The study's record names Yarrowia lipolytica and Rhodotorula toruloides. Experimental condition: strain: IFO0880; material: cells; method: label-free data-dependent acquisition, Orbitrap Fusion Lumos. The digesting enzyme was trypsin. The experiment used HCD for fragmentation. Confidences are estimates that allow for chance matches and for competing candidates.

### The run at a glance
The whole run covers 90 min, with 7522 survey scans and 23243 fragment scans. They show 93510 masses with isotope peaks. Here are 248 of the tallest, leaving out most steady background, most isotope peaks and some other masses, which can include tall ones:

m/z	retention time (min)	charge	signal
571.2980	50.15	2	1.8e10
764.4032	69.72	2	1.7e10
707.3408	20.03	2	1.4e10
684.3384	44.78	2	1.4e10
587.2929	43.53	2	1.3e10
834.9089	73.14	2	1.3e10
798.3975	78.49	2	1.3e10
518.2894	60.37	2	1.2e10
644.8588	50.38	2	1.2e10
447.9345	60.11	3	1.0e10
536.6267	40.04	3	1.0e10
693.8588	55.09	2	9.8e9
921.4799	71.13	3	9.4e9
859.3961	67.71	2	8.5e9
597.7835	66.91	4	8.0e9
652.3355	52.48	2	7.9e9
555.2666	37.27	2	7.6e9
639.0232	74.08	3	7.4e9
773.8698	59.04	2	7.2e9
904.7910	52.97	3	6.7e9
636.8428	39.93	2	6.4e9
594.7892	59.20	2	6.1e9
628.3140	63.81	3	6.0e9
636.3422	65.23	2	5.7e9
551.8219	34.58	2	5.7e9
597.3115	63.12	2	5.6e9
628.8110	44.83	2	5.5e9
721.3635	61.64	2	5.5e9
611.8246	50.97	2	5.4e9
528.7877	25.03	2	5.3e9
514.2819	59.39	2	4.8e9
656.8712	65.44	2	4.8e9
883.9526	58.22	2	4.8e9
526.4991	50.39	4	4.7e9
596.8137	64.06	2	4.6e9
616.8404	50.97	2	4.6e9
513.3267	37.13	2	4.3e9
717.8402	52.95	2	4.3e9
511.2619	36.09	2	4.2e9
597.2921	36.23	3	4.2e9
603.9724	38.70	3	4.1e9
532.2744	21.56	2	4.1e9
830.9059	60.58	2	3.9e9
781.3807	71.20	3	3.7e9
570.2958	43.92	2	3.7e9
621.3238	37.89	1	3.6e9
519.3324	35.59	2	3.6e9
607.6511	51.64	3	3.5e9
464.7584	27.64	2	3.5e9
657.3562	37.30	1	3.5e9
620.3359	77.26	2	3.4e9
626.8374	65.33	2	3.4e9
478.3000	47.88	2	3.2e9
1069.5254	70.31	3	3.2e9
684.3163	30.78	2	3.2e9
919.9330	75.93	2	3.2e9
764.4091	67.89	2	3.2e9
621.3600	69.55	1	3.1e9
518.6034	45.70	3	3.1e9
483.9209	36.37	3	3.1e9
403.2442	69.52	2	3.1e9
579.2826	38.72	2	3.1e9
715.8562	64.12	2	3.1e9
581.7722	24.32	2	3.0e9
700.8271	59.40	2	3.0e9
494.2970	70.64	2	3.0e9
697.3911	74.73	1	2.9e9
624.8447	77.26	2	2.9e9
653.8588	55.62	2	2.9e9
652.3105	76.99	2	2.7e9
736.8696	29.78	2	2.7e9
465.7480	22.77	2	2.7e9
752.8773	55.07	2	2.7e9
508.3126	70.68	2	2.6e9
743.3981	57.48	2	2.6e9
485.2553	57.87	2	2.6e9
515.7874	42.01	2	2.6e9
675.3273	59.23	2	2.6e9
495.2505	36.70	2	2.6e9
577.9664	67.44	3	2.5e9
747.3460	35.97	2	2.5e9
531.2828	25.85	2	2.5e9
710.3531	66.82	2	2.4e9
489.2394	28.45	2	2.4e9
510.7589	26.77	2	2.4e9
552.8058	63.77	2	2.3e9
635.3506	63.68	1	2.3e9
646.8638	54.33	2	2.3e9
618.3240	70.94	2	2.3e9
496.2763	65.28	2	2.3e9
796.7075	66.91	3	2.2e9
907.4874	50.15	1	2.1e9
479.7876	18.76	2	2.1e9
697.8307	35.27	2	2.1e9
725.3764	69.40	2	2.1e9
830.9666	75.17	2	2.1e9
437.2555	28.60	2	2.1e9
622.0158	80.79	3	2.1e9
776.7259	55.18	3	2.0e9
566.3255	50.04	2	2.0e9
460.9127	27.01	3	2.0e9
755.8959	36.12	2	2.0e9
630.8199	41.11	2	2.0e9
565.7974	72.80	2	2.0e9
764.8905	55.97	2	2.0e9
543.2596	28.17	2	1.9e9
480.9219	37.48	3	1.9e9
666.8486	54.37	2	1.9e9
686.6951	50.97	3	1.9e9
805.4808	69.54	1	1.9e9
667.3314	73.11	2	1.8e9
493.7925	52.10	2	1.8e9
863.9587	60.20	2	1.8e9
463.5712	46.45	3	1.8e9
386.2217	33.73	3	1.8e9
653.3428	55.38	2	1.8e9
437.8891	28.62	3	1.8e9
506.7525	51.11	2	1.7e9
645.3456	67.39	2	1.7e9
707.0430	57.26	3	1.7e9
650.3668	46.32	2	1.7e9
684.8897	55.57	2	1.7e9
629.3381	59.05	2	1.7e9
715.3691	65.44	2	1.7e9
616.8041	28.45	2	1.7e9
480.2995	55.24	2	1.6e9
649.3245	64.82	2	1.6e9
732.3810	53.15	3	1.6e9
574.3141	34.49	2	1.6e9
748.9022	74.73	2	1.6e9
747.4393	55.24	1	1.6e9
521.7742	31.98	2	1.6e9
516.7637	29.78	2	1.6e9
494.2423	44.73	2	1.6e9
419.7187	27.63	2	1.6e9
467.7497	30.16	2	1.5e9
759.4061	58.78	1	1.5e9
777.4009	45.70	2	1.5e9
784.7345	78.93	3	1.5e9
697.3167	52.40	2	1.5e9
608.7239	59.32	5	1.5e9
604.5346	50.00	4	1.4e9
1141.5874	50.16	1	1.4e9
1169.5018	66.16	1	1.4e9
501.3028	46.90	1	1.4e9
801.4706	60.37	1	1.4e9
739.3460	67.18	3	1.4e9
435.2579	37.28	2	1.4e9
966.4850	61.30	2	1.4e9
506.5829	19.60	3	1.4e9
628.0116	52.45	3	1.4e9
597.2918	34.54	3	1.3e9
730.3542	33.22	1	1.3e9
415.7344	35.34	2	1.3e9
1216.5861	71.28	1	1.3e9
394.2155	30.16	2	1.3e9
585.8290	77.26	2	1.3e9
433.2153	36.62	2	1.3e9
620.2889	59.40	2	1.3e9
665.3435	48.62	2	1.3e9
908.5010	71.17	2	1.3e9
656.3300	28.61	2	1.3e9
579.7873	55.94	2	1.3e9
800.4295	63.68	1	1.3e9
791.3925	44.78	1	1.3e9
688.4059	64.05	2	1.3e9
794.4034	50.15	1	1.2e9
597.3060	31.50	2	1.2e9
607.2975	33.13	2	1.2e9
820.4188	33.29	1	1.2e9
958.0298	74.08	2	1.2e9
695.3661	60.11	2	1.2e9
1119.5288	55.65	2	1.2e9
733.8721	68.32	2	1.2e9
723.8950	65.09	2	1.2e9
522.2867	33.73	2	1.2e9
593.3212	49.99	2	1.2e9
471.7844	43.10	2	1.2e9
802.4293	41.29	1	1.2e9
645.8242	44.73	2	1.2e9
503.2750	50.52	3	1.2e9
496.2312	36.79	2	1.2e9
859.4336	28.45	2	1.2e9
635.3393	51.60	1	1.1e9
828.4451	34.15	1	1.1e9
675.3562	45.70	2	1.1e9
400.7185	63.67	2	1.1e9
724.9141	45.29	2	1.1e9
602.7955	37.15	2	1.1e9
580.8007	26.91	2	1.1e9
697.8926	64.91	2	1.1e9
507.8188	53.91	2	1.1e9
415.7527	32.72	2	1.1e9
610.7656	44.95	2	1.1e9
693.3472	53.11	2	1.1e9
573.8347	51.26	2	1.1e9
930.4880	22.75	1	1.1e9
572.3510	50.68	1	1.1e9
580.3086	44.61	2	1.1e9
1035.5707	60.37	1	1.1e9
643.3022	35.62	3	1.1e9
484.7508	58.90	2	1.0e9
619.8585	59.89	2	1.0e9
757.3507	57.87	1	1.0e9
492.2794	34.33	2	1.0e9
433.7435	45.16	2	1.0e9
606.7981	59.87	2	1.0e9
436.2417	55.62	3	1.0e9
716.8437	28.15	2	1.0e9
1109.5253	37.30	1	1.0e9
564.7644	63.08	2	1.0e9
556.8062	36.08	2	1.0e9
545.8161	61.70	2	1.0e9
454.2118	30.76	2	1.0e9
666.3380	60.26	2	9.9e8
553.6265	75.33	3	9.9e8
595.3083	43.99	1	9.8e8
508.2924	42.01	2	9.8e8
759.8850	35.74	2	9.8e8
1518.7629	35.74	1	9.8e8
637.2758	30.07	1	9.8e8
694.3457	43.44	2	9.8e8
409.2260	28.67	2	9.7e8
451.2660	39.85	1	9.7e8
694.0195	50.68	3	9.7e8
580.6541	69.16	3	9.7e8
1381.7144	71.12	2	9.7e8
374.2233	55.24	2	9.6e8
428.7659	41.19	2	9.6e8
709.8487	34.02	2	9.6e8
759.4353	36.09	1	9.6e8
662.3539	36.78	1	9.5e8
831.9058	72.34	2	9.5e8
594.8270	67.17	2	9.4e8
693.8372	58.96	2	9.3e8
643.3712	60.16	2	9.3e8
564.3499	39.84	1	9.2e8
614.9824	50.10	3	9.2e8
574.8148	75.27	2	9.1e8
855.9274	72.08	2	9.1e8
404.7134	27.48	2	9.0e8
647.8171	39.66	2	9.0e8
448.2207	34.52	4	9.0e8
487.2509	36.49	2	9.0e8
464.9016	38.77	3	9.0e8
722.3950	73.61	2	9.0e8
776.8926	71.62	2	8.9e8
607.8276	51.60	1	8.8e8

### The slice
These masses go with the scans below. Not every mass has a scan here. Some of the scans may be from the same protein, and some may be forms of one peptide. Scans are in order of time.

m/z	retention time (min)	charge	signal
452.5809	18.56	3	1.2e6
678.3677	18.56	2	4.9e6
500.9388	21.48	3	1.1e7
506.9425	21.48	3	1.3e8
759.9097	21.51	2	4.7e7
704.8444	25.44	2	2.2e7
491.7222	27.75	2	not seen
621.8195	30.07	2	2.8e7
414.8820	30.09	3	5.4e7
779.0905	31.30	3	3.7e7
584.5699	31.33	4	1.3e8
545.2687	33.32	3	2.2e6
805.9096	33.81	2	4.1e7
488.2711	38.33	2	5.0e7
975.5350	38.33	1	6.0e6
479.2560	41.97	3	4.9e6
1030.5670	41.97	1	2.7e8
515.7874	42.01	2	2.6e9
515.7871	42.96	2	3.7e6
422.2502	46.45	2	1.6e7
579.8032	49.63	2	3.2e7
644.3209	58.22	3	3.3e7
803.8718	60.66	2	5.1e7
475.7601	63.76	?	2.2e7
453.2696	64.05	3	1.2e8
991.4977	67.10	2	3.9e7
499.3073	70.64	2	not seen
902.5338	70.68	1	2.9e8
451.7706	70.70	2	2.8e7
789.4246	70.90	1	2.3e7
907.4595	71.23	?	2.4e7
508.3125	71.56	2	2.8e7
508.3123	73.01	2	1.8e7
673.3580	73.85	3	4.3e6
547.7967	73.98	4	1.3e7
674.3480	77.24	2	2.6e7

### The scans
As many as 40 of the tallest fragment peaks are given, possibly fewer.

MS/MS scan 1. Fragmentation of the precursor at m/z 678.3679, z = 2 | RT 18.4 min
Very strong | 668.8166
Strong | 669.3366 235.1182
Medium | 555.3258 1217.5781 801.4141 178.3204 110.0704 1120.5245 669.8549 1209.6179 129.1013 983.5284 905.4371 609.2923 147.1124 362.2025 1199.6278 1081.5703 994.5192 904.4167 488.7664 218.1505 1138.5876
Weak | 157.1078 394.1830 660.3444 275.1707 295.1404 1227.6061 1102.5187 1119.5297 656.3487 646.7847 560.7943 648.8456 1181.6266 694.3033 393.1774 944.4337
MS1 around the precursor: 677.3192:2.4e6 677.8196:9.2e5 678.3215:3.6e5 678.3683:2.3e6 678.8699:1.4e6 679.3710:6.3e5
Leading candidate: RPSTLPPSSASGAK (0.90)
Protein: BY PROTMAP: gi|647401328|emb|CDR47500.1| RHTO0S14e04324g1_1 [Rhodosporidium toruloides] (FGENESH: predicted gene_2.675, A0A0K3CAS6)
Fragment matches: 555.3258 b5 | 801.4141 y9 | 669.8549 prec-NH3^2+ | 1209.6179 b13 | 129.1013 y1-H2O | 147.1124 y1 | 362.2025 y4 | 1199.6278 y13 | 1081.5703 b11 | 994.5192 b10 | 488.7664 b10-H2O^2+ | 218.1505 y2 | 1138.5876 b12 | 275.1707 y3 | 560.7943 b12-H2O^2+ | 1181.6266 y13-H2O

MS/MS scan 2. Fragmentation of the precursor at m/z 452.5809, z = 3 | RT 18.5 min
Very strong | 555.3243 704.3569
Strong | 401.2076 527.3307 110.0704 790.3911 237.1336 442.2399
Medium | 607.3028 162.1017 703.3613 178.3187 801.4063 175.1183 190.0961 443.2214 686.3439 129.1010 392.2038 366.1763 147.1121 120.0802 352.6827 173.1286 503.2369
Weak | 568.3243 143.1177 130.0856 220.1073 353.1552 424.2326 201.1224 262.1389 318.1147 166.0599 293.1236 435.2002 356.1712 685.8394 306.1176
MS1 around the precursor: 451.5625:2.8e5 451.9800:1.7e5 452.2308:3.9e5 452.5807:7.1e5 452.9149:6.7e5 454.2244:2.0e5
The same neutral mass as scan 1, in a different charge state and at about the same time. The peaks in common include scan 1's b5, y1 and y9.
Leading candidate: RPSTLPPSSASGAK (0.90)
Protein: BY PROTMAP: gi|647401328|emb|CDR47500.1| RHTO0S14e04324g1_1 [Rhodosporidium toruloides] (FGENESH: predicted gene_2.675, A0A0K3CAS6)
Fragment matches: 555.3243 b5 | 704.3569 y8 | 401.2076 y9^2+ | 527.3307 a5 | 237.1336 b2-NH3 | 442.2399 b4 | 607.3028 y7 | 801.4063 y9 | 686.3439 y8-H2O | 129.1010 y1-H2O | 392.2038 y9-H2O^2+ | 147.1121 y1 | 352.6827 y8^2+ | 130.0856 y1-NH3 | 424.2326 b4-H2O | 201.1224 y2-NH3

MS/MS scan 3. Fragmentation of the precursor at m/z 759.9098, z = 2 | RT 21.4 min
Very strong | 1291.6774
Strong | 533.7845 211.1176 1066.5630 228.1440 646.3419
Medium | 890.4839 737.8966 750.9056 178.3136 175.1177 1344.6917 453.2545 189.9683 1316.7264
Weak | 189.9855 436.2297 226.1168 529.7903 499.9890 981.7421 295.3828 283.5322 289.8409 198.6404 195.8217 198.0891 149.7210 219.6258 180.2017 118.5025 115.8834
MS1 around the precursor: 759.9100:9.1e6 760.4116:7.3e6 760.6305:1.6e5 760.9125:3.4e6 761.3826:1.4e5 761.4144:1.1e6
Leading candidate: ARPGAPPTAAPAAGSAR (0.90)
Protein: BY PROTMAP: gi|647401328|emb|CDR47500.1| RHTO0S14e04324g1_1 [Rhodosporidium toruloides] (FGENESH: predicted gene_2.675, A0A0K3CAS6)
Fragment matches: 1291.6774 y15 | 533.7845 y12^2+ | 211.1176 b2-NH3 | 1066.5630 y12 | 228.1440 b2 | 646.3419 y15^2+ | 890.4839 b10 | 750.9056 prec-H2O^2+ | 175.1177 y1 | 1344.6917 b16 | 453.2545 b5 | 436.2297 b5-NH3 | 226.1168 internal-PGA | 529.7903 b12^2+

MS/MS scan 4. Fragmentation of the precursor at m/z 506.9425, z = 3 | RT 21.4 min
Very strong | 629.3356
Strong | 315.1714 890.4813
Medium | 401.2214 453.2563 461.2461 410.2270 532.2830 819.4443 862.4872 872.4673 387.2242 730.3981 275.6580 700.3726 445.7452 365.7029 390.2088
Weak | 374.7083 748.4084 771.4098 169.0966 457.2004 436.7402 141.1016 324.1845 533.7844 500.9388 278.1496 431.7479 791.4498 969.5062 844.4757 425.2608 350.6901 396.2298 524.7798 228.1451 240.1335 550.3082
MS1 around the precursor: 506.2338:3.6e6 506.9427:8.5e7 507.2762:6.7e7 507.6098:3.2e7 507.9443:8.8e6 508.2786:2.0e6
The same neutral mass as scan 3, in a different charge state and at about the same time. The peaks in common include scan 3's b2, b5, b10 and y12^2+.
Leading candidate: ARPGAPPTAAPAAGSAR (0.99)
Protein: BY PROTMAP: gi|647401328|emb|CDR47500.1| RHTO0S14e04324g1_1 [Rhodosporidium toruloides] (FGENESH: predicted gene_2.675, A0A0K3CAS6)
Fragment matches: 629.3356 y7 | 315.1714 y7^2+ | 890.4813 b10 | 401.2214 b9-H2O^2+ | 453.2563 b5 | 461.2461 y5 | 410.2270 b9^2+ | 532.2830 y6 | 819.4443 b9 | 862.4872 a10 | 730.3981 b8-H2O | 275.6580 b6^2+ | 700.3726 y8 | 445.7452 b10^2+ | 365.7029 b8-H2O^2+ | 390.2088 y4 | 374.7083 b8^2+ | 748.4084 b8 | 771.4098 y9 | 169.0966 internal-AP | 141.1016 internal-AP-CO | 324.1845 b7^2+ | 533.7844 y12^2+ | 500.9388 prec-H2O^3+ | 791.4498 a9 | 969.5062 y11 | 425.2608 a5 | 350.6901 y8^2+ | 524.7798 y12-H2O^2+ | 228.1451 b2 | 240.1335 internal-AAP | 550.3082 b6

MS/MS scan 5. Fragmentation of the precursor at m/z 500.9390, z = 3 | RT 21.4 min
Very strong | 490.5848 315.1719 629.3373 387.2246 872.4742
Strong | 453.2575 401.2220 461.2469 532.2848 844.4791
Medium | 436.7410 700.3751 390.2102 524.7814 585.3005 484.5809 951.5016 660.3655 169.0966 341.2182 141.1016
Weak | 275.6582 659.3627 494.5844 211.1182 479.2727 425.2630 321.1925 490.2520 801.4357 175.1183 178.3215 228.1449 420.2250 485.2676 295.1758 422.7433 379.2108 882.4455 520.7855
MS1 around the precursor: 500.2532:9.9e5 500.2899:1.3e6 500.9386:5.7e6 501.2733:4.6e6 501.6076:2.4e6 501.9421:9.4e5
Relative to scan 3, the neutral mass is about 18.01 Da lighter. Shared peaks include scan 3's b2, b5 and y1. Shifted by that mass, divided by the ion's charge: that scan's b10 to 872.4742, b12^2+ to 520.7855, y12^2+ to 524.7814.
Leading candidate: ARPGAPPT[-18.0106]AAPAAGSAR (0.90)
Protein: BY PROTMAP: gi|647401328|emb|CDR47500.1| RHTO0S14e04324g1_1 [Rhodosporidium toruloides] (FGENESH: predicted gene_2.675, A0A0K3CAS6)
Fragment matches: 315.1719 y7^2+ | 629.3373 y7 | 872.4742 b10 | 453.2575 b5 | 401.2220 b9^2+ | 461.2469 y5 | 532.2848 y6 | 844.4791 a10 | 436.7410 b10^2+ | 700.3751 y8 | 390.2102 y4 | 524.7814 y12^2+ | 951.5016 y11 | 169.0966 internal-AP | 141.1016 internal-AP-CO | 275.6582 b6^2+ | 211.1182 b2-NH3 | 425.2630 a5 | 801.4357 b9 | 175.1183 y1 | 228.1449 b2 | 420.2250 internal-PGAPP | 485.2676 b11^2+ | 520.7855 b12^2+

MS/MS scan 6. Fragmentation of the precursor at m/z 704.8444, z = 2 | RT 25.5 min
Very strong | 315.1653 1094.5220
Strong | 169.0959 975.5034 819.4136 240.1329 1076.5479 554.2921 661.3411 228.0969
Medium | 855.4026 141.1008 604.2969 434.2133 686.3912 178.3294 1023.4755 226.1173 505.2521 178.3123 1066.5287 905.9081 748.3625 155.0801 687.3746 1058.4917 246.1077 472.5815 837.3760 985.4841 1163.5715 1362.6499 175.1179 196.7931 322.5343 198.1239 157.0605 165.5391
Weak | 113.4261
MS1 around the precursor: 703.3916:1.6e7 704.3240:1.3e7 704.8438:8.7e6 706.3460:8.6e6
Leading candidate: SSASTGVAGHPAAPGAA (0.99)
Protein: BY PROTMAP: gi|647401328|emb|CDR47500.1| RHTO0S14e04324g1_1 [Rhodosporidium toruloides] (FGENESH: predicted gene_2.675, A0A0K3CAS6)
Fragment matches: 315.1653 y4 | 1094.5220 b13 | 169.0959 internal-PA | 975.5034 y12 | 819.4136 y10 | 240.1329 internal-PAA | 1076.5479 y13 | 554.2921 y7 | 661.3411 y16^2+ | 228.0969 b3-H2O | 855.4026 b10 | 141.1008 internal-PA-CO | 1023.4755 b12 | 226.1173 internal-APG | 1066.5287 a13 | 748.3625 y9 | 155.0801 internal-PG | 246.1077 b3 | 837.3760 b10-H2O | 1163.5715 y14 | 157.0605 b2-H2O

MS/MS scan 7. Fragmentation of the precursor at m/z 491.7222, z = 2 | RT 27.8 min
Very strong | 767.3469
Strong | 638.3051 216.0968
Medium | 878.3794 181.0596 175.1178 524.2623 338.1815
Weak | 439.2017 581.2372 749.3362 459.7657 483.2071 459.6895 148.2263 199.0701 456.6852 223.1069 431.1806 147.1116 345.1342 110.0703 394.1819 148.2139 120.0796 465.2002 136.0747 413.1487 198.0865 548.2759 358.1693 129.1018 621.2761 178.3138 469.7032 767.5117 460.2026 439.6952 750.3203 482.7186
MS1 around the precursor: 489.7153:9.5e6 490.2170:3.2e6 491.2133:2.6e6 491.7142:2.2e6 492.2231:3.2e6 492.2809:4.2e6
Leading candidate: SQENWYR (0.99)
Protein: DNA repair protein Rad4 (AAT19DRAFT_11252, A0A2S9ZXQ4)
Fragment matches: 767.3469 y5 | 638.3051 y4 | 216.0968 b2 | 878.3794 y6-NH3 | 175.1178 y1 | 524.2623 y3 | 338.1815 y2 | 439.2017 y6-H2O^2+ | 749.3362 y5-H2O | 483.2071 prec-NH3^2+ | 199.0701 b2-NH3 | 345.1342 b3 | 136.0747 Imm-Y | 198.0865 b2-H2O | 621.2761 y4-NH3 | 439.6952 y6-NH3^2+ | 750.3203 y5-NH3 | 482.7186 prec-H2O^2+

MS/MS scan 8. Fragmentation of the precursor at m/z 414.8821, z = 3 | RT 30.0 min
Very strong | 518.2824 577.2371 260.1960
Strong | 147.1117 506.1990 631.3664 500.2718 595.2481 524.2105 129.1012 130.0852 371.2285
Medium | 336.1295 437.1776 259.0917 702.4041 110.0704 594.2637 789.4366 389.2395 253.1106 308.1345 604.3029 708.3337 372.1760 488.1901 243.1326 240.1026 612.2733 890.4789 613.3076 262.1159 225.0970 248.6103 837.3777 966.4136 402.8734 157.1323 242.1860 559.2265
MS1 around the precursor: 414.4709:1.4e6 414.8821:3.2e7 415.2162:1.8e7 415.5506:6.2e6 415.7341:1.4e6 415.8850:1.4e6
Leading candidate: QSHTSALEELK (0.99)
Protein: BY PROTMAP: gi|647401328|emb|CDR47500.1| RHTO0S14e04324g1_1 [Rhodosporidium toruloides] (FGENESH: predicted gene_2.675, A0A0K3CAS6)
Fragment matches: 518.2824 y4 | 260.1960 y2 | 147.1117 y1 | 631.3664 y5 | 500.2718 y4-H2O | 595.2481 b6-NH3 | 524.2105 b5-NH3 | 129.1012 y1-H2O | 130.0852 y1-NH3 | 371.2285 y3-H2O | 336.1295 b3-NH3 | 437.1776 b4-NH3 | 259.0917 internal-EE | 702.4041 y6 | 110.0704 Imm-H | 594.2637 b6-H2O | 789.4366 y7 | 389.2395 y3 | 708.3337 b7-NH3 | 372.1760 internal-LEE | 243.1326 internal-LE | 612.2733 b6 | 890.4789 y8 | 262.1159 b5-H2O^2+ | 225.0970 internal-SH | 837.3777 b8-NH3 | 966.4136 b9-NH3 | 242.1860 y2-H2O

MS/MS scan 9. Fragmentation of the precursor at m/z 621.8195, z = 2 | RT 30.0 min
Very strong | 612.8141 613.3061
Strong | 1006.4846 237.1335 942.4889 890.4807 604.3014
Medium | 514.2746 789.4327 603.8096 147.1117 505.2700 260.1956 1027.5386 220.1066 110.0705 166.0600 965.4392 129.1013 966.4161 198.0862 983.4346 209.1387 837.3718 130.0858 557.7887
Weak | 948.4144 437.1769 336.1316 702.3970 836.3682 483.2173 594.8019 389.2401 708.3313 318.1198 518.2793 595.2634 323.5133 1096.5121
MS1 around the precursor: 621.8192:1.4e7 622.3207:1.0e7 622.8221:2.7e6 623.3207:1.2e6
The same neutral mass as scan 8, in a different charge state and at about the same time. Shared peaks include scan 8's y1, y2, y3, y4, y6, y7 and y8.
Leading candidate: QSHTSALEELK (0.99)
Protein: BY PROTMAP: gi|647401328|emb|CDR47500.1| RHTO0S14e04324g1_1 [Rhodosporidium toruloides] (FGENESH: predicted gene_2.675, A0A0K3CAS6)
Fragment matches: 612.8141 prec-H2O^2+ | 613.3061 prec-NH3^2+ | 890.4807 y8 | 514.2746 y9^2+ | 789.4327 y7 | 147.1117 y1 | 505.2700 y9-H2O^2+ | 260.1956 y2 | 1027.5386 y9 | 110.0705 Imm-H | 965.4392 b9-H2O | 129.1013 y1-H2O | 966.4161 b9-NH3 | 198.0862 b2-H2O | 983.4346 b9 | 837.3718 b8-NH3 | 130.0858 y1-NH3 | 557.7887 y10^2+ | 437.1769 b4-NH3 | 336.1316 b3-NH3 | 702.3970 y6 | 483.2173 b9-H2O^2+ | 389.2401 y3 | 708.3313 b7-NH3 | 518.2793 y4 | 1096.5121 b10

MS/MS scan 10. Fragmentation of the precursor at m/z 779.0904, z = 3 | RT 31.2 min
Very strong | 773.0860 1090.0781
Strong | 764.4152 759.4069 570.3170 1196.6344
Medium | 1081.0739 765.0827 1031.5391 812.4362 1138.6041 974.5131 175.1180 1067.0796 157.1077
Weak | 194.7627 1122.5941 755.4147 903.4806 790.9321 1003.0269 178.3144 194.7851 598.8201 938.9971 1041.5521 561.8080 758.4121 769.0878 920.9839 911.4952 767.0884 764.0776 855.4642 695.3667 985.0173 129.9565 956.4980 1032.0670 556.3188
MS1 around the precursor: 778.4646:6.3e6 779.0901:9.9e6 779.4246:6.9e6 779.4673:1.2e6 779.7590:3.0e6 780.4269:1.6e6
Leading candidate: RPLGATTGTAGRPSTVGPGAAAGGVR (0.99)
Protein: BY PROTMAP: gi|647401328|emb|CDR47500.1| RHTO0S14e04324g1_1 [Rhodosporidium toruloides] (FGENESH: predicted gene_2.675, A0A0K3CAS6)
Fragment matches: 773.0860 prec-H2O^3+ | 1090.0781 y25^2+ | 570.3170 b12^2+ | 1196.6344 y14 | 1081.0739 b25^2+ | 1031.5391 b24^2+ | 812.4362 y10 | 974.5131 b22^2+ | 175.1180 y1 | 157.1077 y1-H2O | 1122.5941 b12-NH3 | 755.4147 y9 | 903.4806 b20^2+ | 790.9321 b17^2+ | 1003.0269 b23^2+ | 598.8201 y14^2+ | 938.9971 b21^2+ | 1041.5521 y24^2+ | 561.8080 b12-NH3^2+ | 920.9839 y21^2+ | 911.4952 y11 | 855.4642 b9 | 985.0173 y23^2+ | 956.4980 y22^2+

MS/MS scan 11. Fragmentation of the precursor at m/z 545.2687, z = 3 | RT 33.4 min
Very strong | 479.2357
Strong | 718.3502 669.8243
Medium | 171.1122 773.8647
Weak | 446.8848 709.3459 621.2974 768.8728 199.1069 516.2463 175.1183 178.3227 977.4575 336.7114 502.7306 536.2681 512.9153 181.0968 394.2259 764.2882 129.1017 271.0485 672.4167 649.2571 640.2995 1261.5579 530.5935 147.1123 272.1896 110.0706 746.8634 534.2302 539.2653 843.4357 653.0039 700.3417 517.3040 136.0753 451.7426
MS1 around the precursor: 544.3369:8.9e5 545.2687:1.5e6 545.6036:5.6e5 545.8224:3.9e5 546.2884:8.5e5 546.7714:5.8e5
Leading candidate: PTPPSHDDDELVRR (0.99)
Protein: Proteophosphoglycan ppg4 (FGENESH: predicted gene_4.97, A0A0K3CD37)
Fragment matches: 479.2357 y12^3+ | 718.3502 y12^2+ | 669.8243 y11^2+ | 171.1122 a2 | 446.8848 y11^3+ | 709.3459 y12-H2O^2+ | 621.2974 y10^2+ | 768.8728 y13^2+ | 199.1069 b2 | 175.1183 y1 | 336.7114 y5^2+ | 512.9153 y13^3+ | 181.0968 b2-H2O | 394.2259 y6^2+ | 672.4167 y5 | 649.2571 internal-PPSHDD | 272.1896 y4^2+ | 110.0706 Imm-H | 534.2302 internal-PPSHD | 539.2653 prec-H2O^3+ | 451.7426 y7^2+

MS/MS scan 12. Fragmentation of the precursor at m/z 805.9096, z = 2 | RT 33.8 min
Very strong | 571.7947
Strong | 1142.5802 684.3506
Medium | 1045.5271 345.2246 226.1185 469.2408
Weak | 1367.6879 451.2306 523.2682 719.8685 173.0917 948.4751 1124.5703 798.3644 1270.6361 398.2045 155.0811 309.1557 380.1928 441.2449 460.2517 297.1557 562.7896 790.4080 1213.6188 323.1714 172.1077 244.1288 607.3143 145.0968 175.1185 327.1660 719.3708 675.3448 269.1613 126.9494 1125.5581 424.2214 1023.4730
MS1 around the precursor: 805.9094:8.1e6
Leading candidate: TAAPGAPPGTASTAN[+0.9840]GIR (0.99)
Protein: BY PROTMAP: gi|647401328|emb|CDR47500.1| RHTO0S14e04324g1_1 [Rhodosporidium toruloides] (FGENESH: predicted gene_2.675, A0A0K3CAS6)
Fragment matches: 571.7947 y12^2+ | 1142.5802 y12 | 684.3506 y15^2+ | 1045.5271 y11 | 345.2246 y3 | 226.1185 b3-H2O | 469.2408 b6 | 1367.6879 y15 | 451.2306 b6-H2O | 523.2682 y11^2+ | 719.8685 y16^2+ | 173.0917 b2 | 948.4751 y10 | 1124.5703 y12-H2O | 1270.6361 y14 | 398.2045 b5 | 155.0811 b2-H2O | 380.1928 b5-H2O | 441.2449 a6 | 460.2517 y4 | 297.1557 internal-AAPG | 562.7896 y12-H2O^2+ | 790.4080 y8 | 1213.6188 y13 | 323.1714 b4-H2O | 244.1288 b3 | 607.3143 y13^2+ | 145.0968 a2 | 175.1185 y1 | 327.1660 internal-PGTA | 719.3708 y7 | 675.3448 y15-H2O^2+ | 1125.5581 y12-NH3 | 424.2214 internal-PPGTA

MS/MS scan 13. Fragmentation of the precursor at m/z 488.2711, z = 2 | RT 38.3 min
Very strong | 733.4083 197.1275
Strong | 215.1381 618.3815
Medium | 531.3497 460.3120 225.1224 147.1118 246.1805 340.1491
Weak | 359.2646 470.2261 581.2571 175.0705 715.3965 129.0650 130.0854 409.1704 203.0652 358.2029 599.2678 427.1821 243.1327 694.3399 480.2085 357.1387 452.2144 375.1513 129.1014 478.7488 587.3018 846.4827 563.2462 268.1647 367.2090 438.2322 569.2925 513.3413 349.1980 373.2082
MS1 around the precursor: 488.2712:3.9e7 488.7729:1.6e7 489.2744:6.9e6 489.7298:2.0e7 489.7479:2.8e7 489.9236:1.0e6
Leading candidate: EIDSATLVK (0.99)
Protein: Proteophosphoglycan ppg4 (FGENESH: predicted gene_4.97, A0A0K3CD37)
Fragment matches: 733.4083 y7 | 215.1381 a2 | 618.3815 y6 | 531.3497 y5 | 460.3120 y4 | 225.1224 b2-H2O | 147.1118 y1 | 246.1805 y2 | 340.1491 b3-H2O | 359.2646 y3 | 175.0705 internal-DS-CO | 715.3965 y7-H2O | 130.0854 y1-NH3 | 203.0652 internal-DS | 358.2029 y7-H2O^2+ | 599.2678 b6-H2O | 427.1821 b4-H2O | 243.1327 b2 | 375.1513 internal-DSAT | 129.1014 y1-H2O | 367.2090 y7^2+ | 513.3413 y5-H2O | 373.2082 internal-SATL

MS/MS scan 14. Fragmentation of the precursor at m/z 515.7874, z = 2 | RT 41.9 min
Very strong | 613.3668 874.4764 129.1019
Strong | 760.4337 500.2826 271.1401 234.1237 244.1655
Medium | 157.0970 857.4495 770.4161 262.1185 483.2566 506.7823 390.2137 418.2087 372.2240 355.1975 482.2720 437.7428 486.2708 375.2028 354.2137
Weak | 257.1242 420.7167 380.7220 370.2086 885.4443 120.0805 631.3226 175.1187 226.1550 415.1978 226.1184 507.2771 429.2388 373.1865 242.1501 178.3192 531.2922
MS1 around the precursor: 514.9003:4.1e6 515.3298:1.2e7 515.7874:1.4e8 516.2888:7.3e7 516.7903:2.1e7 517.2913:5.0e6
Leading candidate: GVNFIQQPK (0.99)
Protein: malate dehydrogenase (AAT19DRAFT_10614, A0A2S9ZZA5)
Fragment matches: 613.3668 y5 | 874.4764 y7 | 129.1019 a2 | 760.4337 y6 | 500.2826 y4 | 271.1401 b3 | 234.1237 internal-NF-CO | 244.1655 y2 | 157.0970 b2 | 857.4495 y7-NH3 | 262.1185 internal-NF | 483.2566 y4-NH3 | 506.7823 prec-H2O^2+ | 390.2137 a4 | 418.2087 b4 | 372.2240 y3 | 355.1975 y3-NH3 | 482.2720 y4-H2O | 437.7428 y7^2+ | 375.2028 internal-NFI | 354.2137 y3-H2O | 257.1242 internal-QQ | 380.7220 y6^2+ | 370.2086 internal-IQQ | 120.0805 Imm-F | 226.1550 y2-H2O | 226.1184 internal-QP | 507.2771 prec-NH3^2+ | 242.1501 internal-IQ | 531.2922 b5

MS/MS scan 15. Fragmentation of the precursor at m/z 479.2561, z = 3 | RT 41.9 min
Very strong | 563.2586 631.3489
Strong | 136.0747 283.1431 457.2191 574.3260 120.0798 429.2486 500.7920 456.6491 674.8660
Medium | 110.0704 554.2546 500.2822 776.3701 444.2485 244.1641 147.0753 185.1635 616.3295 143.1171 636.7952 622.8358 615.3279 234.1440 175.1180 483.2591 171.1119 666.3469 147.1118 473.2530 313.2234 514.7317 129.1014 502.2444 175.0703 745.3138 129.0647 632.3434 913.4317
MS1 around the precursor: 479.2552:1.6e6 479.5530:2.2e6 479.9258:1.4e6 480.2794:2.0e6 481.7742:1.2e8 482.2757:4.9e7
Leading candidate: SSNFLSRPVDVSK (0.99)
Protein: phosphoserine transaminase (FGENESH: predicted gene_7.280, A0A0K3CE89)
Fragment matches: 631.3489 y11^2+ | 574.3260 y10^2+ | 120.0798 Imm-F | 500.7920 y9^2+ | 674.8660 y12^2+ | 444.2485 y8^2+ | 147.0753 a2 | 622.8358 y11-NH3^2+ | 234.1440 y2 | 666.3469 y12-NH3^2+ | 147.1118 y1 | 473.2530 prec-H2O^3+ | 129.1014 y1-H2O | 175.0703 b2

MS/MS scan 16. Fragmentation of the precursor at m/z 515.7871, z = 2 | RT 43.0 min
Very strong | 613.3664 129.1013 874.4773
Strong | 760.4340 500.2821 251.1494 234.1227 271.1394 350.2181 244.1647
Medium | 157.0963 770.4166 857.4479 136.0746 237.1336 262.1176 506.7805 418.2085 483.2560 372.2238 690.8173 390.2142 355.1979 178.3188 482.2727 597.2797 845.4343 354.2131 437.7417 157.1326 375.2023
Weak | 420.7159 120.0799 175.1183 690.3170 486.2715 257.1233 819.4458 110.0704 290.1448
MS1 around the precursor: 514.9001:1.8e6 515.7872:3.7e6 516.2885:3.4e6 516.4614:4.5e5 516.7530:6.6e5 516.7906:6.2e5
Same precursor as scan 14. Shared peaks include that scan's b4, y2, y3, y4, y5, y6, y7 and y7^2+.
Leading candidate: GVNFIQQPK (0.99)
Protein: malate dehydrogenase (AAT19DRAFT_10614, A0A2S9ZZA5)
Fragment matches: 613.3664 y5 | 129.1013 a2 | 874.4773 y7 | 760.4340 y6 | 500.2821 y4 | 234.1227 internal-NF-CO | 271.1394 b3 | 244.1647 y2 | 157.0963 b2 | 857.4479 y7-NH3 | 262.1176 internal-NF | 506.7805 prec-H2O^2+ | 418.2085 b4 | 483.2560 y4-NH3 | 372.2238 y3 | 390.2142 a4 | 355.1979 y3-NH3 | 482.2727 y4-H2O | 354.2131 y3-H2O | 437.7417 y7^2+ | 375.2023 internal-NFI | 120.0799 Imm-F | 257.1233 internal-QQ

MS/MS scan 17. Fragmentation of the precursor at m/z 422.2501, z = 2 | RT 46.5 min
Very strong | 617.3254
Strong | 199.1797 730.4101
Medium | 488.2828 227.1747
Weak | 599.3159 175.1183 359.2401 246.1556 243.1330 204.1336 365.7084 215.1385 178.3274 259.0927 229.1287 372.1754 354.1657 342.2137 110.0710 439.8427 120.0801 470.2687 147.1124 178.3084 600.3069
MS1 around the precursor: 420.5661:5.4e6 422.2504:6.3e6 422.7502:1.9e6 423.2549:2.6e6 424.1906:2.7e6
Leading candidate: LLEELAR (0.45); ILEELAR (0.45); LLEEIAR (0.10)
Protein: ATP-dependent RNA helicase (FGENESH: predicted gene_5.589, A0A0K3CE24)
Fragment matches (first sequence): 617.3254 y5 | 199.1797 a2 | 730.4101 y6 | 488.2828 y4 | 227.1747 b2 | 599.3159 y5-H2O | 175.1183 y1 | 359.2401 y3 | 246.1556 y2 | 243.1330 internal-LE | 365.7084 y6^2+ | 215.1385 internal-LE-CO | 259.0927 internal-EE | 229.1287 y2-NH3 | 372.1754 internal-LEE | 354.1657 internal-LEE-H2O | 342.2137 y3-NH3 | 470.2687 y4-H2O

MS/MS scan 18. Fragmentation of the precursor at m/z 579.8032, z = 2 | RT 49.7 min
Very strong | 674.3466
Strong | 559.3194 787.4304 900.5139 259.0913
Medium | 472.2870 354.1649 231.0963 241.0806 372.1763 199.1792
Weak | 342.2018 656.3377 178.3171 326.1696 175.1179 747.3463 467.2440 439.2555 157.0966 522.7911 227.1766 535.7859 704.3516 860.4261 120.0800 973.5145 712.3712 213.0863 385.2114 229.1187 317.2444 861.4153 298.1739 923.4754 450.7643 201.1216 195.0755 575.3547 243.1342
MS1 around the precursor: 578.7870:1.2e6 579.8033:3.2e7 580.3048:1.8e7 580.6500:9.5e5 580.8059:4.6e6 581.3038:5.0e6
Leading candidate: EELLDSPSIR (0.99)
Protein: Cyclin-like protein (AAT19DRAFT_15627, A0A2T0A7S4)
Fragment matches: 674.3466 y6 | 559.3194 y5 | 787.4304 y7 | 900.5139 y8 | 259.0913 b2 | 472.2870 y4 | 354.1649 b3-H2O | 231.0963 a2 | 241.0806 b2-H2O | 372.1763 b3 | 199.1792 internal-LL-CO | 342.2018 internal-LLD | 656.3377 y6-H2O | 175.1179 y1 | 227.1766 internal-LL | 385.2114 y7-H2O^2+ | 229.1187 internal-LD | 298.1739 internal-PSI | 450.7643 y8^2+ | 201.1216 internal-SI | 243.1342 internal-EL

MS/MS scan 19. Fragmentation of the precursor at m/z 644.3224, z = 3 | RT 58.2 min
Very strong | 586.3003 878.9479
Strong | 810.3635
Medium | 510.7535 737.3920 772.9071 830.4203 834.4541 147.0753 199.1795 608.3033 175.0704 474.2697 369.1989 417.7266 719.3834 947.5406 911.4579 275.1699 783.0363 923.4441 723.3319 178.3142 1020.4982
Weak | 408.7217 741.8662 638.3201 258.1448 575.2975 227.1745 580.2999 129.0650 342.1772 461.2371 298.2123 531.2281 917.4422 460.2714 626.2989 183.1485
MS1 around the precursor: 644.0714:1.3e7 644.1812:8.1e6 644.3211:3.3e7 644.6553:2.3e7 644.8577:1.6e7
Leading candidate: SSPDARPLSPLSDFADQK (0.99)
Protein: phosphoserine transaminase (FGENESH: predicted gene_7.280, A0A0K3CE89)
Fragment matches: 586.3003 y16^3+ | 878.9479 y16^2+ | 810.3635 y7 | 510.7535 y9^2+ | 737.3920 y13^2+ | 772.9071 y14^2+ | 830.4203 y15^2+ | 147.0753 a2 | 608.3033 y5 | 175.0704 b2 | 911.4579 b9 | 275.1699 y2 | 923.4441 y8 | 723.3319 y6 | 1020.4982 y9 | 638.3201 prec-H2O^3+ | 258.1448 y2-NH3 | 461.2371 y4

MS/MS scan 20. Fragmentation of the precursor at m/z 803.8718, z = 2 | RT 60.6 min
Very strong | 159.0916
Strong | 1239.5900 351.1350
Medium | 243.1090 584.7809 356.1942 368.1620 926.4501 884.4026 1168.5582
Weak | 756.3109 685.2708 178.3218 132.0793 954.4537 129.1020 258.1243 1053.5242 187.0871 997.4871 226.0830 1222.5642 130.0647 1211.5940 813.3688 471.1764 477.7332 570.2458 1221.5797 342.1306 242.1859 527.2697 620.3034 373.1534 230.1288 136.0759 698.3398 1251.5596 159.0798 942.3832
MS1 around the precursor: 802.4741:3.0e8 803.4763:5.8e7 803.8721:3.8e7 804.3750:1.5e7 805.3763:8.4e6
Leading candidate: NQLKPEDEVDAWY (0.99)
Protein: phosphoserine transaminase (FGENESH: predicted gene_7.280, A0A0K3CE89)
Fragment matches: 159.0916 Imm-W | 1239.5900 b11 | 243.1090 b2 | 584.7809 b10^2+ | 356.1942 b3 | 368.1620 y2 | 1168.5582 b10 | 685.2708 internal-PEDEVD | 954.4537 b8 | 258.1243 internal-AW | 1053.5242 b9 | 226.0830 b2-NH3 | 1222.5642 b11-NH3 | 1211.5940 a11 | 471.1764 internal-PEDE | 477.7332 b8^2+ | 570.2458 internal-PEDEV | 1221.5797 b11-H2O | 342.1306 internal-PED | 242.1859 internal-LK | 527.2697 b9^2+ | 620.3034 b11^2+ | 373.1534 internal-DAW | 230.1288 internal-AW-CO | 136.0759 Imm-Y | 1251.5596 y10

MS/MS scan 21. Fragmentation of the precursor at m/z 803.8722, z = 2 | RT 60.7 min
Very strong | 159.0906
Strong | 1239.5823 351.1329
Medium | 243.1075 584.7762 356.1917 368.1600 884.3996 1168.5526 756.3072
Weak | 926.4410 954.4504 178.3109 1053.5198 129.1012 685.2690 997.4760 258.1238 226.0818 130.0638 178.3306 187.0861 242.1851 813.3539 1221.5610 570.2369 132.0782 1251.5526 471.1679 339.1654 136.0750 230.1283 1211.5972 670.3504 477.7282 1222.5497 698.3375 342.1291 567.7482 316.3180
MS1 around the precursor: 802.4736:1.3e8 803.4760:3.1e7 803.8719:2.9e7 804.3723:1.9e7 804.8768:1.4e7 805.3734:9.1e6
Same precursor as scan 20 and at about the same time. The peaks in common include that scan's b8, b8^2+, b9, b10, b10^2+, b11, y2 and y10.
Leading candidate: NQLKPEDEVDAWY (0.99)
Protein: phosphoserine transaminase (FGENESH: predicted gene_7.280, A0A0K3CE89)
Fragment matches: 159.0906 Imm-W | 1239.5823 b11 | 243.1075 b2 | 584.7762 b10^2+ | 356.1917 b3 | 368.1600 y2 | 1168.5526 b10 | 954.4504 b8 | 1053.5198 b9 | 685.2690 internal-PEDEVD | 258.1238 internal-AW | 226.0818 b2-NH3 | 242.1851 internal-LK | 1221.5610 b11-H2O | 570.2369 internal-PEDEV | 1251.5526 y10 | 471.1679 internal-PEDE | 339.1654 b3-NH3 | 136.0750 Imm-Y | 230.1283 internal-AW-CO | 477.7282 b8^2+ | 1222.5497 b11-NH3 | 342.1291 internal-PED

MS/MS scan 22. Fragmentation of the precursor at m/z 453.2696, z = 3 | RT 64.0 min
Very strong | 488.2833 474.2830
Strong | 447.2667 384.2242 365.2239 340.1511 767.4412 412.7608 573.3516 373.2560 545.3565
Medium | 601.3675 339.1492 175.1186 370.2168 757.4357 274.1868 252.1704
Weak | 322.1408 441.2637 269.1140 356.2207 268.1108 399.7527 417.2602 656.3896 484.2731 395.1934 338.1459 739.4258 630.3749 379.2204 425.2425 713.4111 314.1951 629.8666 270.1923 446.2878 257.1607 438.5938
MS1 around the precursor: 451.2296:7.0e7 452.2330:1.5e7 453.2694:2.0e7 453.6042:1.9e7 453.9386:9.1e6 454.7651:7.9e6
Leading candidate: RLFGVT[-18.0106]TLDVVR (0.50); RLFGVTT[-18.0106]LDVVR (0.35)
Protein: malate dehydrogenase (AAT19DRAFT_10614, A0A2S9ZZA5)
Fragment matches (first sequence): 488.2833 y4 | 474.2830 b4 | 447.2667 prec-H2O^3+ | 384.2242 y7-H2O^2+ | 767.4412 y7-H2O | 573.3516 b5 | 373.2560 y3 | 545.3565 a5 | 601.3675 y5 | 175.1186 y1 | 370.2168 b7-H2O^2+ | 757.4357 b7 | 274.1868 y2 | 417.2602 b3 | 656.3896 b6 | 484.2731 b9-H2O^2+ | 739.4258 b7-H2O | 379.2204 b7^2+ | 270.1923 b2 | 446.2878 a4 | 257.1607 y2-NH3

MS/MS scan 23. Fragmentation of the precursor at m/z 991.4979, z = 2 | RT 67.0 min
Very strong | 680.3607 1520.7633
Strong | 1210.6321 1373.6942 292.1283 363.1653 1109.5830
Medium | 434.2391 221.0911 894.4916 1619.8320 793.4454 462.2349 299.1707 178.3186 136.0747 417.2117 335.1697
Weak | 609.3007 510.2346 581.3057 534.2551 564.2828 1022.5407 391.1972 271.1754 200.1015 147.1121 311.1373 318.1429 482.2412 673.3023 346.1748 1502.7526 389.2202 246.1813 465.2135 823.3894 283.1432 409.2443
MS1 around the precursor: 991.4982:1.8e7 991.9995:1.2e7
Leading candidate: YGAAVFYTSQTLPSSYVK (0.99)
Protein: BY PROTMAP: gi|472587351|gb|EMS24850.1| cytoplasmic dynein light intermediate chain 1 [Rhodosporidium toruloides NP11] gi|647401280|emb|CDR47408.1| RHTO0S14e03290g1_1 [Rhodosporidium toruloides] (FGENESH: predicted gene_2.636, A0A0K3CEI4)
Fragment matches: 680.3607 y6 | 1520.7633 y13 | 1210.6321 y11 | 1373.6942 y12 | 292.1283 b3 | 363.1653 b4 | 1109.5830 y10 | 434.2391 a5 | 221.0911 b2 | 894.4916 y8 | 1619.8320 y14 | 793.4454 y7 | 462.2349 b5 | 299.1707 internal-GAAV | 136.0747 Imm-Y | 335.1697 a4 | 609.3007 b6 | 581.3057 a6 | 534.2551 internal-PSSYV | 200.1015 internal-GAA | 147.1121 y1 | 311.1373 internal-FY | 1502.7526 y13-H2O | 389.2202 internal-AAVF | 246.1813 y2 | 283.1432 internal-FY-CO | 409.2443 y3

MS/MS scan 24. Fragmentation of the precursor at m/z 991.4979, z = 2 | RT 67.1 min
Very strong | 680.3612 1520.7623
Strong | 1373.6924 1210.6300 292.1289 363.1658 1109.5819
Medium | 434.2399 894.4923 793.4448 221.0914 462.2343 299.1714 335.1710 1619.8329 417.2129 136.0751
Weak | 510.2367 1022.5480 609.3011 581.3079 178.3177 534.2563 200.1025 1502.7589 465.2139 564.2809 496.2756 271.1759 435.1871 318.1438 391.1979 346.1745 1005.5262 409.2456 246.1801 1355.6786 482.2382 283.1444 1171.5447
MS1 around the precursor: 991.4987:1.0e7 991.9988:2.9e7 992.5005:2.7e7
Same precursor as scan 23 and at about the same time. Shared peaks include that scan's y6, y7, y8, y10, y11, y12, y13 and y14.
Leading candidate: YGAAVFYTSQTLPSSYVK (0.99)
Protein: BY PROTMAP: gi|472587351|gb|EMS24850.1| cytoplasmic dynein light intermediate chain 1 [Rhodosporidium toruloides NP11] gi|647401280|emb|CDR47408.1| RHTO0S14e03290g1_1 [Rhodosporidium toruloides] (FGENESH: predicted gene_2.636, A0A0K3CEI4)
Fragment matches: 680.3612 y6 | 1520.7623 y13 | 1373.6924 y12 | 1210.6300 y11 | 292.1289 b3 | 363.1658 b4 | 1109.5819 y10 | 434.2399 a5 | 894.4923 y8 | 793.4448 y7 | 221.0914 b2 | 462.2343 b5 | 299.1714 internal-GAAV | 335.1710 a4 | 1619.8329 y14 | 136.0751 Imm-Y | 1022.5480 y9 | 609.3011 b6 | 581.3079 a6 | 534.2563 internal-PSSYV | 200.1025 internal-GAA | 1502.7589 y13-H2O | 496.2756 y4 | 435.1871 internal-PSSY | 1005.5262 y9-NH3 | 409.2456 y3 | 246.1801 y2 | 1355.6786 y12-H2O | 1171.5447 b11-H2O

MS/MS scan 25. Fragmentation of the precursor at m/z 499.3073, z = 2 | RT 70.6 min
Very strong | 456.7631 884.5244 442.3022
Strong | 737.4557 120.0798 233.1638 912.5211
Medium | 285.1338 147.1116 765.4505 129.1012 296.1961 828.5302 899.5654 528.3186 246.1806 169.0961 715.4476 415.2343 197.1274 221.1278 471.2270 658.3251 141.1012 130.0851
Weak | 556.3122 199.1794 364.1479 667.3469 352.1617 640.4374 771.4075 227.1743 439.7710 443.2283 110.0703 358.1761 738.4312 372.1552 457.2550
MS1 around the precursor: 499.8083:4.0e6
Leading candidate: LFD[-18.0106]VVPVVK (0.90)
Protein: malate dehydrogenase (AAT19DRAFT_10614, A0A2S9ZZA5)
Fragment matches: 884.5244 y8 | 442.3022 y4 | 737.4557 y7 | 120.0798 Imm-F | 233.1638 a2 | 147.1116 y1 | 129.1012 y1-H2O | 296.1961 internal-VVP | 528.3186 a5 | 246.1806 y2 | 197.1274 internal-VP | 130.0851 y1-NH3 | 556.3122 b5 | 640.4374 y6 | 443.2283 internal-FD[-18.0106]VV | 358.1761 b3

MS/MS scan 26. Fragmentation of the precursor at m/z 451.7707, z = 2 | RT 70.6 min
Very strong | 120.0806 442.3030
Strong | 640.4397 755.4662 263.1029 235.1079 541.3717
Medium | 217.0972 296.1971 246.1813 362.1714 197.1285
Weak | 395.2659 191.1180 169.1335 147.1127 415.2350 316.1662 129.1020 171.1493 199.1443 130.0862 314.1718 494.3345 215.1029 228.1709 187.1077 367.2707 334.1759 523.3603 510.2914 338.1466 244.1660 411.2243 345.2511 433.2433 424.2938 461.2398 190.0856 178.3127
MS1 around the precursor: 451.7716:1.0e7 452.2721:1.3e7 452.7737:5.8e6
Relative to scan 25, this peptide measures about 95.07 Da lighter. Recurring here: that scan's y1, y2, y4 and y6. Moved by the same mass: scan 25's b3 to 263.1029 (b2 here), b5 to 461.2398 (b4 here).
Leading candidate: FDVVPVVK (0.99)
Protein: malate dehydrogenase (AAT19DRAFT_10614, A0A2S9ZZA5)
Fragment matches: 120.0806 Imm-F | 442.3030 y4 | 640.4397 y6 | 755.4662 y7 | 263.1029 b2 | 235.1079 a2 | 541.3717 y5 | 296.1971 internal-VVP | 246.1813 y2 | 362.1714 b3 | 197.1285 internal-VP | 395.2659 internal-VVPV | 169.1335 internal-VP-CO | 147.1127 y1 | 129.1020 y1-H2O | 171.1493 internal-VV-CO | 199.1443 internal-VV | 130.0862 y1-NH3 | 314.1718 internal-DVV | 215.1029 internal-DV | 228.1709 y2-H2O | 187.1077 internal-DV-CO | 334.1759 a3 | 411.2243 internal-DVVP | 345.2511 y3 | 433.2433 a4 | 424.2938 y4-H2O | 461.2398 b4

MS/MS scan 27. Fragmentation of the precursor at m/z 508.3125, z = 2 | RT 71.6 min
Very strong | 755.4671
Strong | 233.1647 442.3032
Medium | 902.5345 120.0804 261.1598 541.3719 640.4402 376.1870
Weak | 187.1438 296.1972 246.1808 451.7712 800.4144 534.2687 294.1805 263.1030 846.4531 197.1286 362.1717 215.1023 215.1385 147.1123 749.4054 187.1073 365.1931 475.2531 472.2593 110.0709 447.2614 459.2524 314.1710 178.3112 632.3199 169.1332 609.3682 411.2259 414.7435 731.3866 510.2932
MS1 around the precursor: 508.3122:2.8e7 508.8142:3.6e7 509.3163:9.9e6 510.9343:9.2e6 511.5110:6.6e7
Against scan 25, this peptide measures about 18.01 Da heavier. The peaks in common include that scan's y1, y2, y4 and y6. Moved by the same mass: scan 25's b3 to 376.1870, y7 to 755.4671, y8 to 902.5345.
Leading candidate: LFDVVPVVK (0.99)
Protein: malate dehydrogenase (AAT19DRAFT_10614, A0A2S9ZZA5)
Fragment matches: 755.4671 y7 | 233.1647 a2 | 442.3032 y4 | 902.5345 y8 | 120.0804 Imm-F | 261.1598 b2 | 541.3719 y5 | 640.4402 y6 | 376.1870 b3 | 296.1972 internal-VVP | 246.1808 y2 | 451.7712 y8^2+ | 263.1030 internal-FD | 197.1286 internal-VP | 362.1717 internal-FDV | 215.1023 internal-DV | 147.1123 y1 | 187.1073 internal-DV-CO | 475.2531 b4 | 447.2614 a4 | 314.1710 internal-DVV | 169.1332 internal-VP-CO | 411.2259 internal-DVVP

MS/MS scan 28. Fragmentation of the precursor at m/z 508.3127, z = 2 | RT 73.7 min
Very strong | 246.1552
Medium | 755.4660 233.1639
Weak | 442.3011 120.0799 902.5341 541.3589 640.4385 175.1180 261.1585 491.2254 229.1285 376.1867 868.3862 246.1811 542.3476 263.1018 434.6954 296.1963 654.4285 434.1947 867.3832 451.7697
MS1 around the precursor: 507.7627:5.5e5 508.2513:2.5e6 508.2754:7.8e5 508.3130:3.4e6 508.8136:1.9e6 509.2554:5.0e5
Same precursor as scan 27, but 2 min later. The peaks in common include that scan's b2, b3, y2, y4, y6, y7, y8 and y8^2+.
Leading candidate: LFDVVPVVK (0.99)
Protein: malate dehydrogenase (AAT19DRAFT_10614, A0A2S9ZZA5)
Fragment matches: 755.4660 y7 | 233.1639 a2 | 442.3011 y4 | 120.0799 Imm-F | 902.5341 y8 | 640.4385 y6 | 261.1585 b2 | 376.1867 b3 | 246.1811 y2 | 296.1963 internal-VVP | 451.7697 y8^2+

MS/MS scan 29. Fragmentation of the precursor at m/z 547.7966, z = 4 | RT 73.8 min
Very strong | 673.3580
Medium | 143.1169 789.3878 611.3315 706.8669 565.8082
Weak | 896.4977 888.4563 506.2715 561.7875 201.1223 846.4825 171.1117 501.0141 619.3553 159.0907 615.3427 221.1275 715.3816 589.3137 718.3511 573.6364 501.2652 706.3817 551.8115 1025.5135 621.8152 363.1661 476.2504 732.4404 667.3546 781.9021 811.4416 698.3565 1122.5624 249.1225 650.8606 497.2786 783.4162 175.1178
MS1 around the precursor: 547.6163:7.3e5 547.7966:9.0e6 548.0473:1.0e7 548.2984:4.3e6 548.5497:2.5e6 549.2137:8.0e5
Leading candidate: AVWLRPETLPHVAEWVER (0.99)
Protein: Glutathione S-transferase (FGENESH: predicted gene_1.453, A0A0K3C7D6)
Fragment matches: 673.3580 y16^3+ | 143.1169 a2 | 789.3878 y6 | 611.3315 y15^3+ | 888.4563 y7 | 561.7875 y9^2+ | 171.1117 b2 | 159.0907 Imm-W | 589.3137 y4 | 718.3511 y5 | 573.6364 y14^3+ | 706.3817 y17^3+ | 1025.5135 y8 | 781.9021 y13^2+ | 1122.5624 y9 | 650.8606 b11^2+ | 175.1178 y1

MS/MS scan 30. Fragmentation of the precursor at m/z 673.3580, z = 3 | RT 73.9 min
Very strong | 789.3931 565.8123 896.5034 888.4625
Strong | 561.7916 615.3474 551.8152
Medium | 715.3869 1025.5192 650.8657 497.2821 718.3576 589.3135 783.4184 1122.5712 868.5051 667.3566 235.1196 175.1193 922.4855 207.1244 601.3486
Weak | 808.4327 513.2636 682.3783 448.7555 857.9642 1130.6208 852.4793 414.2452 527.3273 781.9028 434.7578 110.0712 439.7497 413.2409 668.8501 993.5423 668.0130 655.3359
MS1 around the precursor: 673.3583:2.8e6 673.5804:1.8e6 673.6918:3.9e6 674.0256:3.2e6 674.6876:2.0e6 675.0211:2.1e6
Compared with scan 29, this peptide measures about 170.11 Da lighter. Shared peaks include that scan's y4, y5, y6, y7, y8, y9, y9^2+ and y13^2+. Moved by the same mass, divided by the ion's charge: scan 29's b11^2+ to 565.8123 (b9^2+ here).
Leading candidate: WLRPETLPHVAEWVER (0.99)
Protein: Glutathione S-transferase (FGENESH: predicted gene_1.453, A0A0K3C7D6)
Fragment matches: 789.3931 y6 | 565.8123 b9^2+ | 896.5034 b7 | 888.4625 y7 | 561.7916 y9^2+ | 615.3474 b10^2+ | 715.3869 b12^2+ | 1025.5192 y8 | 650.8657 b11^2+ | 497.2821 b8^2+ | 718.3576 y5 | 589.3135 y4 | 783.4184 b6 | 1122.5712 y9 | 868.5051 a7 | 667.3566 prec-H2O^3+ | 235.1196 internal-PH | 175.1193 y1 | 922.4855 b15^2+ | 207.1244 internal-PH-CO | 808.4327 b13^2+ | 513.2636 y8^2+ | 682.3783 b5 | 448.7555 b7^2+ | 857.9642 b14^2+ | 1130.6208 b9 | 781.9028 y13^2+ | 110.0712 Imm-H | 439.7497 b7-H2O^2+ | 668.8501 y11^2+

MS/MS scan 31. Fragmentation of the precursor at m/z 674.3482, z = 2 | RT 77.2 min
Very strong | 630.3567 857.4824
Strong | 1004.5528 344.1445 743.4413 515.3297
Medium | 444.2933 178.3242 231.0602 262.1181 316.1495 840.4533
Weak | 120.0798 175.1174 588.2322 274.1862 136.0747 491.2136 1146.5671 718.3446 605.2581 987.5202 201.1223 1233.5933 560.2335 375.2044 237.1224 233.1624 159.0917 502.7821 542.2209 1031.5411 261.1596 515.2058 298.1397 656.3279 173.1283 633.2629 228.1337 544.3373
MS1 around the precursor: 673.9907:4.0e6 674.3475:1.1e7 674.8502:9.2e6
Leading candidate: DDLFNIN[+0.9840]AGIVR (0.99)
Protein: malate dehydrogenase (AAT19DRAFT_10614, A0A2S9ZZA5)
Fragment matches: 630.3567 y6 | 857.4824 y8 | 1004.5528 y9 | 344.1445 b3 | 743.4413 y7 | 515.3297 y5 | 444.2933 y4 | 231.0602 b2 | 262.1181 internal-FN | 316.1495 a3 | 840.4533 y8-NH3 | 120.0798 Imm-F | 175.1174 y1 | 588.2322 b5-NH3 | 274.1862 y2 | 491.2136 b4 | 718.3446 b6 | 605.2581 b5 | 987.5202 y9-NH3 | 375.2044 internal-LFN | 233.1624 internal-LF-CO | 502.7821 y9^2+ | 261.1596 internal-LF | 228.1337 internal-NI

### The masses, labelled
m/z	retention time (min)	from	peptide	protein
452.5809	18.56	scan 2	RPSTLPPSSASGAK	BY PROTMAP: gi|647401328|emb|CDR47500.1| RHTO0S14e04324g1_1 [Rhodosporidium toruloides] (A0A0K3CAS6)
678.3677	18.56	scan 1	RPSTLPPSSASGAK	BY PROTMAP: gi|647401328|emb|CDR47500.1| RHTO0S14e04324g1_1 [Rhodosporidium toruloides] (A0A0K3CAS6)
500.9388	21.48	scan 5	ARPGAPPT[-18.0106]AAPAAGSAR	BY PROTMAP: gi|647401328|emb|CDR47500.1| RHTO0S14e04324g1_1 [Rhodosporidium toruloides] (A0A0K3CAS6)
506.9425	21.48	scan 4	ARPGAPPTAAPAAGSAR	BY PROTMAP: gi|647401328|emb|CDR47500.1| RHTO0S14e04324g1_1 [Rhodosporidium toruloides] (A0A0K3CAS6)
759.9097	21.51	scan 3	ARPGAPPTAAPAAGSAR	BY PROTMAP: gi|647401328|emb|CDR47500.1| RHTO0S14e04324g1_1 [Rhodosporidium toruloides] (A0A0K3CAS6)
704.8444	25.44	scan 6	SSASTGVAGHPAAPGAA	BY PROTMAP: gi|647401328|emb|CDR47500.1| RHTO0S14e04324g1_1 [Rhodosporidium toruloides] (A0A0K3CAS6)
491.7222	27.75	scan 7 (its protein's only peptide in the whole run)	SQENWYR	DNA repair protein Rad4 (A0A2S9ZXQ4) (rests on one peptide)
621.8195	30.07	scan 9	QSHTSALEELK	BY PROTMAP: gi|647401328|emb|CDR47500.1| RHTO0S14e04324g1_1 [Rhodosporidium toruloides] (A0A0K3CAS6)
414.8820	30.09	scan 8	QSHTSALEELK	BY PROTMAP: gi|647401328|emb|CDR47500.1| RHTO0S14e04324g1_1 [Rhodosporidium toruloides] (A0A0K3CAS6)
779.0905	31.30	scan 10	RPLGATTGTAGRPSTVGPGAAAGGVR	BY PROTMAP: gi|647401328|emb|CDR47500.1| RHTO0S14e04324g1_1 [Rhodosporidium toruloides] (A0A0K3CAS6)
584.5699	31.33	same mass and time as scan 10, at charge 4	RPLGATTGTAGRPSTVGPGAAAGGVR	BY PROTMAP: gi|647401328|emb|CDR47500.1| RHTO0S14e04324g1_1 [Rhodosporidium toruloides] (A0A0K3CAS6)
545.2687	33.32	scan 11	PTPPSHDDDELVRR	Proteophosphoglycan ppg4 (A0A0K3CD37)
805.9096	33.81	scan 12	TAAPGAPPGTASTAN[+0.9840]GIR	BY PROTMAP: gi|647401328|emb|CDR47500.1| RHTO0S14e04324g1_1 [Rhodosporidium toruloides] (A0A0K3CAS6)
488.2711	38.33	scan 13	EIDSATLVK	Proteophosphoglycan ppg4 (A0A0K3CD37)
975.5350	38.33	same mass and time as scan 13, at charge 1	EIDSATLVK	Proteophosphoglycan ppg4 (A0A0K3CD37)
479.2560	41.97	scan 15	SSNFLSRPVDVSK	phosphoserine transaminase (A0A0K3CE89)
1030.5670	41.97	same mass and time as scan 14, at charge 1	GVNFIQQPK	malate dehydrogenase (A0A2S9ZZA5)
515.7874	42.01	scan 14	GVNFIQQPK	malate dehydrogenase (A0A2S9ZZA5)
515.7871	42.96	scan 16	GVNFIQQPK	malate dehydrogenase (A0A2S9ZZA5)
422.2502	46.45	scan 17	LLEELAR (I or L uncertain)	ATP-dependent RNA helicase (A0A0K3CE24)
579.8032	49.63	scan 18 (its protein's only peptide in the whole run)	EELLDSPSIR	Cyclin-like protein (A0A2T0A7S4) (rests on one peptide)
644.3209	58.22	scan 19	SSPDARPLSPLSDFADQK	phosphoserine transaminase (A0A0K3CE89)
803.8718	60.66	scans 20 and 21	NQLKPEDEVDAWY	phosphoserine transaminase (A0A0K3CE89)
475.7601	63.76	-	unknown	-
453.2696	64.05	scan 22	RLFGVT[-18.0106]TLDVVR (site uncertain)	malate dehydrogenase (A0A2S9ZZA5)
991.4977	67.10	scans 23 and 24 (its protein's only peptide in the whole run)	YGAAVFYTSQTLPSSYVK	BY PROTMAP: gi|472587351|gb|EMS24850.1| cytoplasmic dynein light intermediate chain 1 [Rhodosporidium toruloides NP11] gi|647401280|emb|CDR47408.1| RHTO0S14e03290g1_1 [Rhodosporidium toruloides] (A0A0K3CEI4) (rests on one peptide)
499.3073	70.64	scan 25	LFD[-18.0106]VVPVVK	malate dehydrogenase (A0A2S9ZZA5)
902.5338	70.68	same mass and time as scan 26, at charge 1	FDVVPVVK	malate dehydrogenase (A0A2S9ZZA5)
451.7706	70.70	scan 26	FDVVPVVK	malate dehydrogenase (A0A2S9ZZA5)
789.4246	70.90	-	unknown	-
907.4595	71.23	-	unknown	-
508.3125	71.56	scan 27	LFDVVPVVK	malate dehydrogenase (A0A2S9ZZA5)
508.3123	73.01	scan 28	LFDVVPVVK	malate dehydrogenase (A0A2S9ZZA5)
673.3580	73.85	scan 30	WLRPETLPHVAEWVER	Glutathione S-transferase (A0A0K3C7D6)
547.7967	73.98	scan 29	AVWLRPETLPHVAEWVER	Glutathione S-transferase (A0A0K3C7D6)
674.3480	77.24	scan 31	DDLFNIN[+0.9840]AGIVR	malate dehydrogenase (A0A2S9ZZA5)

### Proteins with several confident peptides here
- Scans 1, 2, 3, 4, 5, 6, 8, 9, 10 and 12: 6 peptides of BY PROTMAP: gi|647401328|emb|CDR47500.1| RHTO0S14e04324g1_1 [Rhodosporidium toruloides] (FGENESH: predicted gene_2.675, A0A0K3CAS6). These scans cover residues 122-178, 180-197, 320-336 and 462-472 of its 995 residues.
- Scans 11 and 13: 2 peptides of Proteophosphoglycan ppg4 (FGENESH: predicted gene_4.97, A0A0K3CD37). These scans cover residues 381-394 and 968-976 of its 1394 residues.
- Scans 14, 16, 22, 25, 26, 27, 28 and 31: 5 peptides of malate dehydrogenase (AAT19DRAFT_10614, A0A2S9ZZA5). These scans cover residues 36-44, 94-105, 148-159 and 329-337 of its 338 residues.
- Scans 15, 19, 20 and 21: 3 peptides of phosphoserine transaminase (FGENESH: predicted gene_7.280, A0A0K3CE89). These scans cover residues 106-118, 215-227 and 311-328 of its 420 residues.
- Scans 29 and 30: 2 peptides of Glutathione S-transferase (FGENESH: predicted gene_1.453, A0A0K3C7D6). These scans cover residues 231-248 of its 267 residues.